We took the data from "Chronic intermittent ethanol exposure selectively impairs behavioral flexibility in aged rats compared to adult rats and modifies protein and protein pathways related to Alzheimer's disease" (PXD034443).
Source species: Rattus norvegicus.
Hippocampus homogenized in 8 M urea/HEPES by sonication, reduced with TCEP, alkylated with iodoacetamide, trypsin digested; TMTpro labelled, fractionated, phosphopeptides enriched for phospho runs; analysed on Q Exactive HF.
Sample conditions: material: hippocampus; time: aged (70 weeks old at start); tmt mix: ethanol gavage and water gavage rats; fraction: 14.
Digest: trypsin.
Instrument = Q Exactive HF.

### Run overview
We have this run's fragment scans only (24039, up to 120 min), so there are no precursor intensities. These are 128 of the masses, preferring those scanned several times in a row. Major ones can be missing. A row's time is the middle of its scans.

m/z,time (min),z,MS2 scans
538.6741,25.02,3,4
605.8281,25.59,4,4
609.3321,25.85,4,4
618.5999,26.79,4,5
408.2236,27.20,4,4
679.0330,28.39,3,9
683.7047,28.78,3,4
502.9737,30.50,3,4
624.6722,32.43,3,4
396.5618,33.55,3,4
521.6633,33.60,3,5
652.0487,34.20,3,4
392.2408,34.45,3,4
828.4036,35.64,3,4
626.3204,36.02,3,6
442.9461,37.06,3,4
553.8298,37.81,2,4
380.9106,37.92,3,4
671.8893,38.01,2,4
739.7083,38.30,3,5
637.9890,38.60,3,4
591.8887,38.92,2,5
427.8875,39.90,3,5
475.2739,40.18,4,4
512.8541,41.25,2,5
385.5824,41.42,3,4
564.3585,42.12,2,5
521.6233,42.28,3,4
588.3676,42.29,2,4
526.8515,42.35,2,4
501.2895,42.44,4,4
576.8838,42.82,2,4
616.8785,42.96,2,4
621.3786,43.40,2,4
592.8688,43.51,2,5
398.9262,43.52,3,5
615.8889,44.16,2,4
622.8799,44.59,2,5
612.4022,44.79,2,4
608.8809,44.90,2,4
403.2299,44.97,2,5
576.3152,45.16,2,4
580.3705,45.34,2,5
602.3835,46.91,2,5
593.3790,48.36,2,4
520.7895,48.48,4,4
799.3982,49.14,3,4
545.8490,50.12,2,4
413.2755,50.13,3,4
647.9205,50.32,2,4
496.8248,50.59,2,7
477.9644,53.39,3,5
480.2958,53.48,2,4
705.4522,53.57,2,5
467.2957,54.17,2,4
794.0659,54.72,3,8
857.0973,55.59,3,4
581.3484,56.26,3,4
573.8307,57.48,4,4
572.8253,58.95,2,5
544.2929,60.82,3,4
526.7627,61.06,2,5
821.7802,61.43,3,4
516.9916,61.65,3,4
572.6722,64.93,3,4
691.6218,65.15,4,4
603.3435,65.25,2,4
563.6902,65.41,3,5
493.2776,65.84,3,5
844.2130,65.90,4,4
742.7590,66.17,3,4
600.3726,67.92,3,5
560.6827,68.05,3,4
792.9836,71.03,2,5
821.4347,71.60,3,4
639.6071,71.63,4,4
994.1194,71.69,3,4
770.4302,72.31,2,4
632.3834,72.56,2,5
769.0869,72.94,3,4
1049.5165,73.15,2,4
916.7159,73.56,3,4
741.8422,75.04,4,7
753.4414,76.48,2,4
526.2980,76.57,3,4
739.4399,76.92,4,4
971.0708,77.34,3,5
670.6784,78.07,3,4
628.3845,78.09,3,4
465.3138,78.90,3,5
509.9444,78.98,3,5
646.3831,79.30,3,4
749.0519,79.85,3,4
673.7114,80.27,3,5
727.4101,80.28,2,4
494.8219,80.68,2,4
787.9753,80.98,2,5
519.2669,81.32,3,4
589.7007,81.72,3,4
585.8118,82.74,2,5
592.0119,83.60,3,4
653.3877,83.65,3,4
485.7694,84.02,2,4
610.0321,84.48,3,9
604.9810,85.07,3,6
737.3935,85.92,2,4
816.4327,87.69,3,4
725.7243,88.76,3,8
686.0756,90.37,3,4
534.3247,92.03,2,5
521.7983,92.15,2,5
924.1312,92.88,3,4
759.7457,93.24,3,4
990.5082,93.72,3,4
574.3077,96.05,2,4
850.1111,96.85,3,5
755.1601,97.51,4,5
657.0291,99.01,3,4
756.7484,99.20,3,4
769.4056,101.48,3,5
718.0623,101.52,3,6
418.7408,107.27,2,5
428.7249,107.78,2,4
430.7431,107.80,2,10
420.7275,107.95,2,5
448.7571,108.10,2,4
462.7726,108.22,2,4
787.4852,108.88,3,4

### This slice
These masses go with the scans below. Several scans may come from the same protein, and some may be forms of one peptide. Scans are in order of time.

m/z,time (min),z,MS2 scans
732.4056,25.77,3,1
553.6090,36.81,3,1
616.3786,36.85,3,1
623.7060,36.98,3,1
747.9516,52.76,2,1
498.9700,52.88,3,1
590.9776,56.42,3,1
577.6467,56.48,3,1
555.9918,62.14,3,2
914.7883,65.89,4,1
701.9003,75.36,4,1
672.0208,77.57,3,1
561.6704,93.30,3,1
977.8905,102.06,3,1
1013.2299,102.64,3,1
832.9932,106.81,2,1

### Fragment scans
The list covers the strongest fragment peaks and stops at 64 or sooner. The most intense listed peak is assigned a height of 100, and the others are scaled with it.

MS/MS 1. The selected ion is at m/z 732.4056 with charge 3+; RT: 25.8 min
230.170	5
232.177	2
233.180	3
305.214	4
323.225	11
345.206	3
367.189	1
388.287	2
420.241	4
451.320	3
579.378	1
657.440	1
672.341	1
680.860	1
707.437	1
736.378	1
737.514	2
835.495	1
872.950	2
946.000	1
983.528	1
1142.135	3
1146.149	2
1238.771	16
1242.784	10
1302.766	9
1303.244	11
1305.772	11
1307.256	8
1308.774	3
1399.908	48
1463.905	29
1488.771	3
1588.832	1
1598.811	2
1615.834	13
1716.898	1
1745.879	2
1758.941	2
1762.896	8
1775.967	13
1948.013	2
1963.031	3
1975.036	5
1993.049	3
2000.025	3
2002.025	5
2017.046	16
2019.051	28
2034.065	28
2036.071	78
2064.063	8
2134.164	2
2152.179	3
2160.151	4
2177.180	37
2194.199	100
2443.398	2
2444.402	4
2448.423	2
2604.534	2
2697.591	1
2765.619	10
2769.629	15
Best candidate: [TMTpro]-DRREEEQLQQQK[TMTpro], 0.90
Protein: Ubiquitin carboxyl-terminal hydrolase 8 (Usp8, D3ZN39)
Marked peaks: 451.32: y1; 579.38: y2; 707.44: y3; 835.50: y4; 1775.97: y11; 420.24: b1; 680.86: b8++; 1488.77: b9; 872.95: b11++; 1758.94: y11-NH3; 672.34: b8-NH3++; 736.38: b9-NH3++; 1598.81: b10-H2O; 305.21: tag ion

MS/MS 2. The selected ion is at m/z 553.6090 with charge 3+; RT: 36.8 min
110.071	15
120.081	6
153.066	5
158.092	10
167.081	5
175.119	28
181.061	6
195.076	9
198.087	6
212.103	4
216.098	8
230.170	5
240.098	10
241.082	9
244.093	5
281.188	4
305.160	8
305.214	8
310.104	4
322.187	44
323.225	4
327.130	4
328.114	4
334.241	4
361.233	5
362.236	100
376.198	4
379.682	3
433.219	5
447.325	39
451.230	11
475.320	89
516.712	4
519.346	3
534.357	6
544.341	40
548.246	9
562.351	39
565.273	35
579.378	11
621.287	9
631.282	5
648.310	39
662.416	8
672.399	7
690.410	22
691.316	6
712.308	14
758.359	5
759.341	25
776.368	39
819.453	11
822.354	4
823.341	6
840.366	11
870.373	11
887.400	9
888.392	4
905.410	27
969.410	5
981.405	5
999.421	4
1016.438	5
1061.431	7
Best candidate: [TMTpro]-GISQEQM[Oxidation]NEFR, 0.99
Protein: Actinin, alpha 1 (Actn1, Q6T487)
Marked peaks: 175.12: y1; 322.19: y2; 451.23: y3; 565.27: y4; 712.31: y5; 840.37: y6; 969.41: y7; 362.24: b1; 475.32: b2; 562.35: b3; 690.41: b4; 819.45: b5; 158.09: y1-NH3; 305.16: y2-NH3; 433.22: y3-H2O; 548.25: y4-NH3; 648.31: y5-CH4SO; 776.37: y6-CH4SO; 822.35: y6-H2O; 823.34: y6-NH3; 905.41: y7-CH4SO; 544.34: b3-H2O; 672.40: b4-H2O; 334.24: a1; 447.33: a2; 534.36: a3; 662.42: a4; 198.09: SQ-H2O internal; 216.10: SQ internal; 244.09: NE internal; 120.08: immonium F; 305.21: tag ion

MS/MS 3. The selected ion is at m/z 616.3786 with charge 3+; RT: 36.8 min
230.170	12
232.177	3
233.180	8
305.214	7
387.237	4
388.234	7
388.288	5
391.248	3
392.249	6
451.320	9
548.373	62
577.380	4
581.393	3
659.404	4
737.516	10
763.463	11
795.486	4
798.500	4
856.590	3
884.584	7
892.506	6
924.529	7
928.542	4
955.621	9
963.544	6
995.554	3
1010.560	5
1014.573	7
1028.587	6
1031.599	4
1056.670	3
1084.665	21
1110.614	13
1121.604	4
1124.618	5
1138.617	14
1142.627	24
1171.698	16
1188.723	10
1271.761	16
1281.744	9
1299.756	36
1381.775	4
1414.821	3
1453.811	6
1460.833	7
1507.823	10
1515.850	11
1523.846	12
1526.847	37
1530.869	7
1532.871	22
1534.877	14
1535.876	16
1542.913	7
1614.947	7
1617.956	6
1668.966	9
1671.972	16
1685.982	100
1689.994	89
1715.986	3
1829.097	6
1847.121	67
Best candidate: [TMTpro]-K[TMTpro]FAESQPK[TMTpro], 0.99
Protein: Elongation factor 1-gamma (Eef1g, Q68FR6)
Marked peaks: 451.32: y1; 548.37: y2; 763.46: y4; 892.51: y5; 963.54: y6; 1110.61: y7; 737.52: b1; 884.58: b2; 955.62: b3; 1084.67: b4; 1171.70: b5; 1299.76: b6; 659.40: y3-NH3; 1281.74: b6-H2O; 856.59: a2; 1056.67: a4; 1271.76: a6; 1847.12: precursor; 305.21: tag ion

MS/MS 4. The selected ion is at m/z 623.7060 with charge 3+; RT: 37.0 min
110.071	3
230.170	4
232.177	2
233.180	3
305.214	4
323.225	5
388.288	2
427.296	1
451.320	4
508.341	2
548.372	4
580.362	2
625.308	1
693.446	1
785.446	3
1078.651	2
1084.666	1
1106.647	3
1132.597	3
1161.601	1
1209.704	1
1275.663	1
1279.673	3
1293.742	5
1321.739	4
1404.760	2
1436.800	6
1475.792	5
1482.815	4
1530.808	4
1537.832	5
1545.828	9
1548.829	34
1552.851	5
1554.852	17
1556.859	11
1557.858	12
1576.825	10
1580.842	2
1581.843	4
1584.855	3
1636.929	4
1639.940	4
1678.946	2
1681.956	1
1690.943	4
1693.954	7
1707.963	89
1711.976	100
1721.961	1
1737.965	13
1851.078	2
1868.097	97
Best candidate: [TMTpro]-K[TMTpro]FAESQPK[TMTpro] with a sodium ion in place of a proton (+21.982 Da); the site is not settled, 0.40; or another sequence or form, 0.60
Protein: Elongation factor 1-gamma (Eef1g, Q68FR6), if the peptide is right
Marked peaks: 451.32: y1; 548.37: y2; 1132.60: y7; 1106.65: b4; 1321.74: b6; 1078.65: a4; 1293.74: a6; 305.21: tag ion

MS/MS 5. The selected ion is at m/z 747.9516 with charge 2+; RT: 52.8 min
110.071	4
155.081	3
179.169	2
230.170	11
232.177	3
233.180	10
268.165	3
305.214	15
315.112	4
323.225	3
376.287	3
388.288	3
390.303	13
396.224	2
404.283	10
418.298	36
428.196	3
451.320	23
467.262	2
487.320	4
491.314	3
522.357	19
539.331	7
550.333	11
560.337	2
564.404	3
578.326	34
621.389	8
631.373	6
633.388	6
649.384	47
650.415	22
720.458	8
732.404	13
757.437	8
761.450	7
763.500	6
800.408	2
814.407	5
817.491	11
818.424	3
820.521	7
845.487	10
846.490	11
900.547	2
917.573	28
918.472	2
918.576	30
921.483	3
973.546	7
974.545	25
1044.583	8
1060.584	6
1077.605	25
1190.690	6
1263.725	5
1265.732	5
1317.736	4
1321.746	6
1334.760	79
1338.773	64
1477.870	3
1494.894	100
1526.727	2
Best candidate: [TMTpro]-LC[Carbamidomethyl]PGIQAK[TMTpro], 0.99
Protein: Lysophosphatidylserine lipase ABHD12 (Abhd12, Q6AYT7)
Marked peaks: 451.32: y1; 522.36: y2; 650.42: y3; 763.50: y4; 820.52: y5; 917.57: y6; 1077.61: y7; 418.30: b1; 578.33: b2; 732.40: b4; 845.49: b5; 973.55: b6; 1044.58: b7; 633.39: y3-NH3; 900.55: y6-NH3; 1060.58: y7-NH3; 390.30: a1; 550.33: a2; 817.49: a5; 1494.89: precursor; 268.17: PGI internal; 315.11: C[Carbamidomethyl]PG internal; 396.22: PGIQ internal; 428.20: C[Carbamidomethyl]PGI internal; 467.26: PGIQA internal; 305.21: tag ion; 918.58: y6 iso1

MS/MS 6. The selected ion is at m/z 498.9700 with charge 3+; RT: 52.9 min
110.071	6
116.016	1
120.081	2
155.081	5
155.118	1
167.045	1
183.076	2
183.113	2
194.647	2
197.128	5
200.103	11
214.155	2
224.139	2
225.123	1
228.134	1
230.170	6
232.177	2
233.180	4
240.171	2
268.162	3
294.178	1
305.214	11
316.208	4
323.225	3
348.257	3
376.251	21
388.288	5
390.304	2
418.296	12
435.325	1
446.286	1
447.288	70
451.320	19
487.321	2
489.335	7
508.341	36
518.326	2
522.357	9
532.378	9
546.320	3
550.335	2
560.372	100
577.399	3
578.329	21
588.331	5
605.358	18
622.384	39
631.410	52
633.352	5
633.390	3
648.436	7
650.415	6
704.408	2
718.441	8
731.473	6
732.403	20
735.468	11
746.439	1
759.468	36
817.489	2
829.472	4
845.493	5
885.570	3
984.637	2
Same neutral mass as scan 5, in a different charge state and at about the same time. Shared peaks include scan 5's b1, b2, b4, b5, y1, y2 and y3.
Best candidate: [TMTpro]-LC[Carbamidomethyl]PGIQAK[TMTpro], 0.99
Protein: Lysophosphatidylserine lipase ABHD12 (Abhd12, Q6AYT7)
Marked peaks: 451.32: y1; 522.36: y2; 650.42: y3; 418.30: b1; 578.33: b2; 732.40: b4; 845.49: b5; 633.39: y3-NH3; 390.30: a1; 550.34: a2; 704.41: a4; 817.49: a5; 305.21: tag ion

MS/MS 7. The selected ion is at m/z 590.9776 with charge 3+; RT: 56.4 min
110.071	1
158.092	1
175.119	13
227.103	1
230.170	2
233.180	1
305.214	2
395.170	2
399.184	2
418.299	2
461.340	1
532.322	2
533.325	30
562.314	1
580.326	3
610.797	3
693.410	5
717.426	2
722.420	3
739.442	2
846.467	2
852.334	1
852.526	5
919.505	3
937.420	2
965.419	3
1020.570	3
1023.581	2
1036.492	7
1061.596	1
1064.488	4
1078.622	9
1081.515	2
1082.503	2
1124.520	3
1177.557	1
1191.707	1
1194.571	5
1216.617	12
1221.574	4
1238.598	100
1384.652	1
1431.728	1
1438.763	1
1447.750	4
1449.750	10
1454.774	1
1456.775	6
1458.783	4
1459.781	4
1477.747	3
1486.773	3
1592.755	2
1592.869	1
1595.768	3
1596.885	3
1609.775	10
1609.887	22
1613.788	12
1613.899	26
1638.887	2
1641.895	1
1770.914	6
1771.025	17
Best candidate: [TMTpro]-LDPGSEETQTLVR with a sodium ion in place of a proton (+21.982 Da); the site is not settled, 0.90
Protein: Elongation factor 1-gamma (Eef1g, Q68FR6)
Marked peaks: 175.12: y1; 717.43: y6; 846.47: y7; 1238.60: y11; 418.30: b1; 533.33: b2; 1384.65: b10; 158.09: y1-NH3; 1124.52: y10-NH3; 1221.57: y11-NH3; 610.80: y11-H2O++; 1036.49: b7-H2O; 1770.91: precursor; 305.21: tag ion

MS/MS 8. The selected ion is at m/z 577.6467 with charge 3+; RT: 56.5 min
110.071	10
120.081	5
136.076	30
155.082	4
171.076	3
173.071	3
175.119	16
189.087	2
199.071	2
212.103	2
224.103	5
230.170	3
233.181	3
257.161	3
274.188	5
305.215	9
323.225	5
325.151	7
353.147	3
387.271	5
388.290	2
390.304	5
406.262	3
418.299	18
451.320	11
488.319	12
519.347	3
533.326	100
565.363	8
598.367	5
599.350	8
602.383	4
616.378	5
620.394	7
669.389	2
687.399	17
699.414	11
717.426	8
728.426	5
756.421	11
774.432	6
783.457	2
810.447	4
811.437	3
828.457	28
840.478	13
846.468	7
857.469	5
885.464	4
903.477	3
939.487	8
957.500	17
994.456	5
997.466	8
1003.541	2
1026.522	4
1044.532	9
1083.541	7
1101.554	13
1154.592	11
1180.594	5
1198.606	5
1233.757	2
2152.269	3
Against scan 7, this peptide measures about 39.99 Da lighter. Recurring here: that scan's b1, b2, y1 and y6. Moved by the same mass: scan 7's y11 to 1198.61.
Best candidate: [TMTpro]-LDPGSEE[Dehydrated]TQTLVR, 0.60; or [TMTpro]-LDPGSEET[Dehydrated]QTLVR, 0.25
The peaks do not settle the modification site.
Protein: Elongation factor 1-gamma (Eef1g, Q68FR6)
Marked peaks (first sequence): 175.12: y1; 274.19: y2; 387.27: y3; 488.32: y4; 616.38: y5; 717.43: y6; 828.46: y7; 957.50: y8; 1044.53: y9; 1101.55: y10; 1198.61: y11; 418.30: b1; 533.33: b2; 687.40: b4; 774.43: b5; 903.48: b6; 257.16: y2-NH3; 598.37: y5-H2O; 599.35: y5-NH3; 699.41: y6-H2O; 810.45: y7-H2O; 811.44: y7-NH3; 939.49: y8-H2O; 1026.52: y9-H2O; 1083.54: y10-H2O; 1180.59: y11-H2O; 669.39: b4-H2O; 756.42: b5-H2O; 885.46: b6-H2O; 390.30: a1; 602.38: a3; 155.08: PG internal; 305.22: tag ion

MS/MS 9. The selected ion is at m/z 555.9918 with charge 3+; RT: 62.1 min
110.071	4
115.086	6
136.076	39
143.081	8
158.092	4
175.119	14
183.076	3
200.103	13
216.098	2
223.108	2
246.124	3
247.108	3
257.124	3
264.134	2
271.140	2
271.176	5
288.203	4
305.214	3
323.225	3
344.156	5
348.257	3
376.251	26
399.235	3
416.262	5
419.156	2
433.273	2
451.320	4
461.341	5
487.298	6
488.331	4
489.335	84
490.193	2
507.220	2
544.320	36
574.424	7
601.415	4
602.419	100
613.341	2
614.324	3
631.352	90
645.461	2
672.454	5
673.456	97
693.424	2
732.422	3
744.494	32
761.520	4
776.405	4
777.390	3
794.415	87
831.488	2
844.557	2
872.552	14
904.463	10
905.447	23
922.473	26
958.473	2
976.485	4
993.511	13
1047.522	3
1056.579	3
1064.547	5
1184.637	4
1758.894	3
Best candidate: [TMTpro]-ALIAAQYSGAQIR, 0.99
Protein: Elongation factor 1-gamma (Eef1g, Q68FR6)
Marked peaks: 175.12: y1; 288.20: y2; 416.26: y3; 487.30: y4; 544.32: y5; 631.35: y6; 794.42: y7; 922.47: y8; 993.51: y9; 1064.55: y10; 376.25: b1; 489.34: b2; 602.42: b3; 673.46: b4; 744.49: b5; 872.55: b6; 158.09: y1-NH3; 271.18: y2-NH3; 399.24: y3-NH3; 613.34: y6-H2O; 614.32: y6-NH3; 776.41: y7-H2O; 777.39: y7-NH3; 904.46: y8-H2O; 905.45: y8-NH3; 976.49: y9-NH3; 1047.52: y10-NH3; 348.26: a1; 461.34: a2; 574.42: a3; 645.46: a4; 844.56: a6; 115.09: AA-CO internal; 143.08: AA internal; 200.10: AQ internal; 216.10: SGA internal; 257.12: GAQ internal; 271.14: AAQ internal; 344.16: SGAQ internal; 136.08: immonium Y; 305.21: tag ion

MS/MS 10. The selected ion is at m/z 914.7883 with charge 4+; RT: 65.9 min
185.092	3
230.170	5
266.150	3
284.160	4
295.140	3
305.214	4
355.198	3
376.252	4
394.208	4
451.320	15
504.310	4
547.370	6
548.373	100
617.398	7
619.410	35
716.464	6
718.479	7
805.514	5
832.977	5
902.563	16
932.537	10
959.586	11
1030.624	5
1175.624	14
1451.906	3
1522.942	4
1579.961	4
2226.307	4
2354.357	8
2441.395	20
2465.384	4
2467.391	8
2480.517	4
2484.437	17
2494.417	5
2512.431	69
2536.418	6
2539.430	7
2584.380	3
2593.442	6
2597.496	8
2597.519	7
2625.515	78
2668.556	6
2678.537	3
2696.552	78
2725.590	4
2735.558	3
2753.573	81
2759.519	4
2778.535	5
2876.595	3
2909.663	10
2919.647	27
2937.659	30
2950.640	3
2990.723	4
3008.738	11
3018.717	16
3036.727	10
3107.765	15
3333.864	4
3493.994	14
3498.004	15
Best candidate: [TMTpro]-AQLVTDQDGK[TMTpro]PRPLVQSALAGPSVAPK[TMTpro], 0.99
Protein: Ubiquitin carboxyl-terminal hydrolase 8 (Usp8, D3ZN39)
Marked peaks: 451.32: y1; 548.37: y2; 619.41: y3; 718.48: y4; 805.51: y5; 902.56: y6; 959.59: y7; 1030.62: y8; 376.25: b1; 504.31: b2; 617.40: b3; 716.46: b4; 932.54: b6; 1175.62: b8; 832.98: b10++; 266.15: PSV-H2O internal; 284.16: PSV internal; 355.20: PSVA internal; 305.21: tag ion

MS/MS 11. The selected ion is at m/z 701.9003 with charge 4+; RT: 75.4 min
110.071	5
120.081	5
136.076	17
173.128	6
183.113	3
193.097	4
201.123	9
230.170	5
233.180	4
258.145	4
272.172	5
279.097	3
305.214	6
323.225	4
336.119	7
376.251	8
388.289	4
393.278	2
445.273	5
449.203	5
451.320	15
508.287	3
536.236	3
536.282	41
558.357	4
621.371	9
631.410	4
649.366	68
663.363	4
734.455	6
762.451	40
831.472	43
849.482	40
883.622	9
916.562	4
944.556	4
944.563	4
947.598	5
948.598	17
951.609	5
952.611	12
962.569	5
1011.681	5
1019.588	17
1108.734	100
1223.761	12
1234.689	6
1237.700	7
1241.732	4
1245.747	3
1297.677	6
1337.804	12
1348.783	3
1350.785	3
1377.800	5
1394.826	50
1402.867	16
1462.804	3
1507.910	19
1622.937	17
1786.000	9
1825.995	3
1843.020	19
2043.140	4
Best candidate: [TMTpro]-AC[Carbamidomethyl]LISLGYDIGNDPQK[TMTpro]K[TMTpro], 0.99
Protein: Actinin, alpha 1 (Actn1, Q6T487)
Marked peaks: 451.32: y1; 883.62: y2; 1011.68: y3; 1108.73: y4; 1223.76: y5; 1337.80: y6; 1394.83: y7; 1507.91: y8; 1622.94: y9; 1786.00: y10; 1843.02: y11; 2043.14: y13; 376.25: b1; 536.28: b2; 649.37: b3; 762.45: b4; 849.48: b5; 962.57: b6; 1019.59: b7; 1297.68: b9; 1377.80: y7-NH3; 1826.00: y11-NH3; 831.47: b5-H2O; 944.56: b6-H2O; 508.29: a2; 621.37: a3; 734.46: a4; 173.13: IS-CO internal; 183.11: IS-H2O internal; 201.12: IS internal; 258.15: SLG internal; 279.10: YD internal; 336.12: GYD internal; 449.20: LGYD internal; 136.08: immonium Y; 305.21: tag ion

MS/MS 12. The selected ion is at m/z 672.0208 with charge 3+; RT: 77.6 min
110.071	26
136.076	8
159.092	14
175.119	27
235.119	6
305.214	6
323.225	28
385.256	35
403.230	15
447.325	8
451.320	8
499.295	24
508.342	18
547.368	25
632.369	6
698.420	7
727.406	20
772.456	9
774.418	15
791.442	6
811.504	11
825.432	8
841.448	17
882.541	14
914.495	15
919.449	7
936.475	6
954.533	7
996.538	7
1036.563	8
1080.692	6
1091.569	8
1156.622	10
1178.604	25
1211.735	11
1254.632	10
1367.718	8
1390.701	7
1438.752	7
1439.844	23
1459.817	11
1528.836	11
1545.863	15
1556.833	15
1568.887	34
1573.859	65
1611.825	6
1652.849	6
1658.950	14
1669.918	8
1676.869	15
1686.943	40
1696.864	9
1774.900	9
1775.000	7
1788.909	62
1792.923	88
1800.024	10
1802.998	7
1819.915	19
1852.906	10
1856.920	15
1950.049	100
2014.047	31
Best candidate: unknown

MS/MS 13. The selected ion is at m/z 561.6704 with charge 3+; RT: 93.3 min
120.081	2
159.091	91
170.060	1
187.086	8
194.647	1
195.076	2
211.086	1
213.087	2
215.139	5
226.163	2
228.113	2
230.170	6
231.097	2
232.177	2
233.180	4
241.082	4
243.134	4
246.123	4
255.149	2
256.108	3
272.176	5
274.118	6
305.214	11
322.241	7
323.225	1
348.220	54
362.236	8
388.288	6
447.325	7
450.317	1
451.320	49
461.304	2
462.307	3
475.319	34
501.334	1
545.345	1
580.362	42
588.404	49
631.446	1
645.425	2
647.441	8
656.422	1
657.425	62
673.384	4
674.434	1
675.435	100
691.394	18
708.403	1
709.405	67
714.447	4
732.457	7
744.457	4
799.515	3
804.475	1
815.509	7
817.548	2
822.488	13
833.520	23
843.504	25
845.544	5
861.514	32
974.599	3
Best candidate: [TMTpro]-GLLSWIEEK[TMTpro], 0.99
Protein: Biliverdin reductase A (Blvra, P46844)
Marked peaks: 451.32: y1; 226.16: y1++; 580.36: y2; 709.41: y3; 822.49: y4; 362.24: b1; 475.32: b2; 588.40: b3; 675.44: b4; 861.51: b5; 974.60: b6; 691.39: y3-H2O; 804.48: y4-H2O; 657.43: b4-H2O; 843.50: b5-H2O; 447.33: a2; 647.44: a4; 833.52: a5; 215.14: IE-CO internal; 243.13: IE internal; 246.12: SW-CO internal; 256.11: SW-H2O internal; 274.12: SW internal; 159.09: immonium W; 305.21: tag ion

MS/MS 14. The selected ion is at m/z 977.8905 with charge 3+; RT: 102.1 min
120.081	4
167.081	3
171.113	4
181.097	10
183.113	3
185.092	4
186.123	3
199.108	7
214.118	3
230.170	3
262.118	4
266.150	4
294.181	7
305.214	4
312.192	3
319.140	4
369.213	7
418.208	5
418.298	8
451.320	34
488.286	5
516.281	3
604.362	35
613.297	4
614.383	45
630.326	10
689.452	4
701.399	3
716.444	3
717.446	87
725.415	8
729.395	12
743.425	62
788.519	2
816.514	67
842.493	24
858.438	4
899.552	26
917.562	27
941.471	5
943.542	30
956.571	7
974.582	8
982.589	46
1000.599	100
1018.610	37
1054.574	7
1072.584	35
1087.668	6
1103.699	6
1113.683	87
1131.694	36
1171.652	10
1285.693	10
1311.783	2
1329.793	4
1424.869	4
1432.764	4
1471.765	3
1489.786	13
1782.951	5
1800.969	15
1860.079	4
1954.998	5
Best candidate: [TMTpro]-LGEIVTTIPTIGFNVETVEYK[TMTpro], 0.99
Protein: ADP-ribosylation factor 1 (Arf1, P84079) (or a close relative)
Marked peaks: 451.32: y1; 614.38: y2; 743.43: y3; 842.49: y4; 943.54: y5; 1072.58: y6; 1171.65: y7; 1285.69: y8; 1432.76: y9; 1489.79: y10; 1800.97: y13; 418.30: b1; 604.36: b3; 717.45: b4; 816.51: b5; 917.56: b6; 1018.61: b7; 1131.69: b8; 1329.79: b10; 1860.08: b15; 725.42: y3-H2O; 1054.57: y6-H2O; 1471.77: y10-H2O; 1782.95: y13-H2O; 899.55: b6-H2O; 1000.60: b7-H2O; 1113.68: b8-H2O; 1311.78: b10-H2O; 1424.87: b11-H2O; 689.45: a4; 788.52: a5; 1103.70: a8; 171.11: IG internal; 181.10: PT-H2O internal; 186.12: NV-CO internal; 199.11: PT internal; 214.12: NV internal; 262.12: FN internal; 294.18: TIP-H2O internal; 312.19: TIP internal; 319.14: GFN internal; 369.21: PTIG internal; 418.21: GFNV internal; 516.28: PTIGF internal; 630.33: PTIGFN internal; 120.08: immonium F; 305.21: tag ion

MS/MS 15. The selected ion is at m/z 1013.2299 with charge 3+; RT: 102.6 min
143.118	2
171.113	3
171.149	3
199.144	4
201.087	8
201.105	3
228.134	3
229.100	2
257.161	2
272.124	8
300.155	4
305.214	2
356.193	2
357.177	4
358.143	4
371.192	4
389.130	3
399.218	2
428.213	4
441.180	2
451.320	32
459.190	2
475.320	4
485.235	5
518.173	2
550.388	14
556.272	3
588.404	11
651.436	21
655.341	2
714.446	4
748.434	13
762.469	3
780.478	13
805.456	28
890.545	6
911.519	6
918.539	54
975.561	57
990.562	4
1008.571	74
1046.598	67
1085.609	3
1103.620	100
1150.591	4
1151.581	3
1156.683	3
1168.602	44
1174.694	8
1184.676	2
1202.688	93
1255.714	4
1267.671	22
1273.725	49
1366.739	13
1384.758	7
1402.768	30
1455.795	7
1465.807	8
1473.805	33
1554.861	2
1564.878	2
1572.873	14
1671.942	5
Best candidate: [TMTpro]-GLLC[Carbamidomethyl]GLGAGVAEAVVVVC[Carbamidomethyl]PMETVK[TMTpro], 0.99
Protein: Tricarboxylate transport protein, mitochondrial (Slc25a1, P32089)
Marked peaks: 451.32: y1; 550.39: y2; 651.44: y3; 780.48: y4; 911.52: y5; 1008.57: y6; 1168.60: y7; 1267.67: y8; 1366.74: y9; 1465.81: y10; 1564.88: y11; 475.32: b2; 588.40: b3; 748.43: b4; 805.46: b5; 918.54: b6; 975.56: b7; 1046.60: b8; 1103.62: b9; 1202.69: b10; 1273.73: b11; 1402.77: b12; 1473.81: b13; 1572.87: b14; 1671.94: b15; 762.47: y4-H2O; 990.56: y6-H2O; 1150.59: y7-H2O; 1151.58: y7-NH3; 1085.61: b9-H2O; 1184.68: b10-H2O; 1255.71: b11-H2O; 1384.76: b12-H2O; 1455.80: b13-H2O; 1554.86: b14-H2O; 890.55: a6; 1174.69: a10; 143.12: GL-CO internal; 171.11: GL internal; 171.15: VV-CO internal; 199.14: VV internal; 201.09: AE internal; 201.11: PM-CO internal; 228.13: GLG internal; 229.10: PM internal; 272.12: AEA internal; 300.16: VAE internal; 357.18: GVAE internal; 358.14: PME internal; 371.19: VAEA internal; 389.13: C[Carbamidomethyl]PM internal; 459.19: PMET internal; 518.17: C[Carbamidomethyl]PME internal; 305.21: tag ion

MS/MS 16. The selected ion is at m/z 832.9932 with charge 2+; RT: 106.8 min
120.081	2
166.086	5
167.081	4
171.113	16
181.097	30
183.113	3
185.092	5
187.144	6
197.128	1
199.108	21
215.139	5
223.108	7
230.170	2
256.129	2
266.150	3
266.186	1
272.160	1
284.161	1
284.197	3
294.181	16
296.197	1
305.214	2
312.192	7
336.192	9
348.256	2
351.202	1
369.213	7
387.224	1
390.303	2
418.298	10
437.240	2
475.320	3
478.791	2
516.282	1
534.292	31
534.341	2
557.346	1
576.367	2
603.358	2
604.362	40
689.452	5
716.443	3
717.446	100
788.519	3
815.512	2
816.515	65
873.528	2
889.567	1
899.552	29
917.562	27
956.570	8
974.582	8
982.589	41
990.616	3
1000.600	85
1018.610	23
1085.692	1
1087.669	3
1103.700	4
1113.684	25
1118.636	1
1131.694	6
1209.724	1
Relative to scan 14, this peptide measures about 1266.68 Da lighter. Recurring here: that scan's b1, b3, b4, b5, b6, b7 and b8. Moved by the same mass: that scan's y9 to 166.09 (y1 here), y10 to 223.11 (y2 here), y13 to 534.29 (y5 here).
Best candidate: [TMTpro]-LGEIVTTIPTIGF, 0.99
Protein: ADP-ribosylation factor 1 (Arf1, P84079) (or a close relative)
Marked peaks: 166.09: y1; 223.11: y2; 336.19: y3; 437.24: y4; 534.29: y5; 418.30: b1; 475.32: b2; 604.36: b3; 717.45: b4; 816.52: b5; 917.56: b6; 1018.61: b7; 1131.69: b8; 516.28: y5-H2O; 899.55: b6-H2O; 1000.60: b7-H2O; 1113.68: b8-H2O; 390.30: a1; 576.37: a3; 689.45: a4; 788.52: a5; 889.57: a6; 990.62: a7; 1103.70: a8; 171.11: IG internal; 181.10: PT-H2O internal; 187.14: TI-CO internal; 197.13: TI-H2O internal; 199.11: PT internal; 215.14: TI internal; 272.16: TIG internal; 294.18: TIP-H2O internal; 312.19: TIP internal; 369.21: PTIG internal; 120.08: immonium F; 305.21: tag ion

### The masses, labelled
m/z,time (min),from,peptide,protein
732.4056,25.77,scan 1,[TMTpro]-DRREEEQLQQQK[TMTpro],Usp8
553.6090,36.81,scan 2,[TMTpro]-GISQEQM[Oxidation]NEFR,Actn1
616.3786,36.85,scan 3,[TMTpro]-K[TMTpro]FAESQPK[TMTpro],Eef1g
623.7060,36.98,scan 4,[TMTpro]-K[TMTpro]FAESQPK[TMTpro] with a sodium ion in place of a proton (+21.982 Da); the site is not settled (only a guess),"Eef1g, if the peptide is right"
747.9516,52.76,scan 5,[TMTpro]-LC[Carbamidomethyl]PGIQAK[TMTpro],Abhd12
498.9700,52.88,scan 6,[TMTpro]-LC[Carbamidomethyl]PGIQAK[TMTpro],Abhd12
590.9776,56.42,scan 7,[TMTpro]-LDPGSEETQTLVR + a sodium ion in place of a proton (+21.982 Da) (site open),Eef1g
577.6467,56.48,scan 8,[TMTpro]-LDPGSEE[Dehydrated]TQTLVR (site uncertain),Eef1g
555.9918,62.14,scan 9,[TMTpro]-ALIAAQYSGAQIR,Eef1g
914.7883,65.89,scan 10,[TMTpro]-AQLVTDQDGK[TMTpro]PRPLVQSALAGPSVAPK[TMTpro],Usp8
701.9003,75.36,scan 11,[TMTpro]-AC[Carbamidomethyl]LISLGYDIGNDPQK[TMTpro]K[TMTpro],Actn1
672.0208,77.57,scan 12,unknown,-
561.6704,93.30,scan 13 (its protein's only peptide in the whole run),[TMTpro]-GLLSWIEEK[TMTpro],Blvra (rests on one peptide)
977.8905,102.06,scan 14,[TMTpro]-LGEIVTTIPTIGFNVETVEYK[TMTpro],Arf1 (or a close relative)
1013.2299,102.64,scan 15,[TMTpro]-GLLC[Carbamidomethyl]GLGAGVAEAVVVVC[Carbamidomethyl]PMETVK[TMTpro],Slc25a1
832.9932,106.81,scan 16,[TMTpro]-LGEIVTTIPTIGF,Arf1 (or a close relative)

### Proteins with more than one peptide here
- Scans 1 and 10: 2 peptides of Ubiquitin carboxyl-terminal hydrolase 8 (Usp8, D3ZN39). These scans cover residues 126-137 and 362-388 of its 1081 residues.
- Scans 2 and 11: 2 peptides of Actinin, alpha 1 (Actn1, Q6T487). These scans cover residues 742-752 and 773-789 of its 914 residues.
- Scans 3, 7, 8 and 9: 3 peptides of Elongation factor 1-gamma (Eef1g, Q68FR6). These scans cover residues 18-30, 220-227 and 402-414 of its 437 residues. Scan 4 may belong here too.
- Scans 14 and 16: 2 peptides of ADP-ribosylation factor 1 (Arf1, P84079). These scans cover residues 39-59 of its 181 residues. Each could also come from a close relative.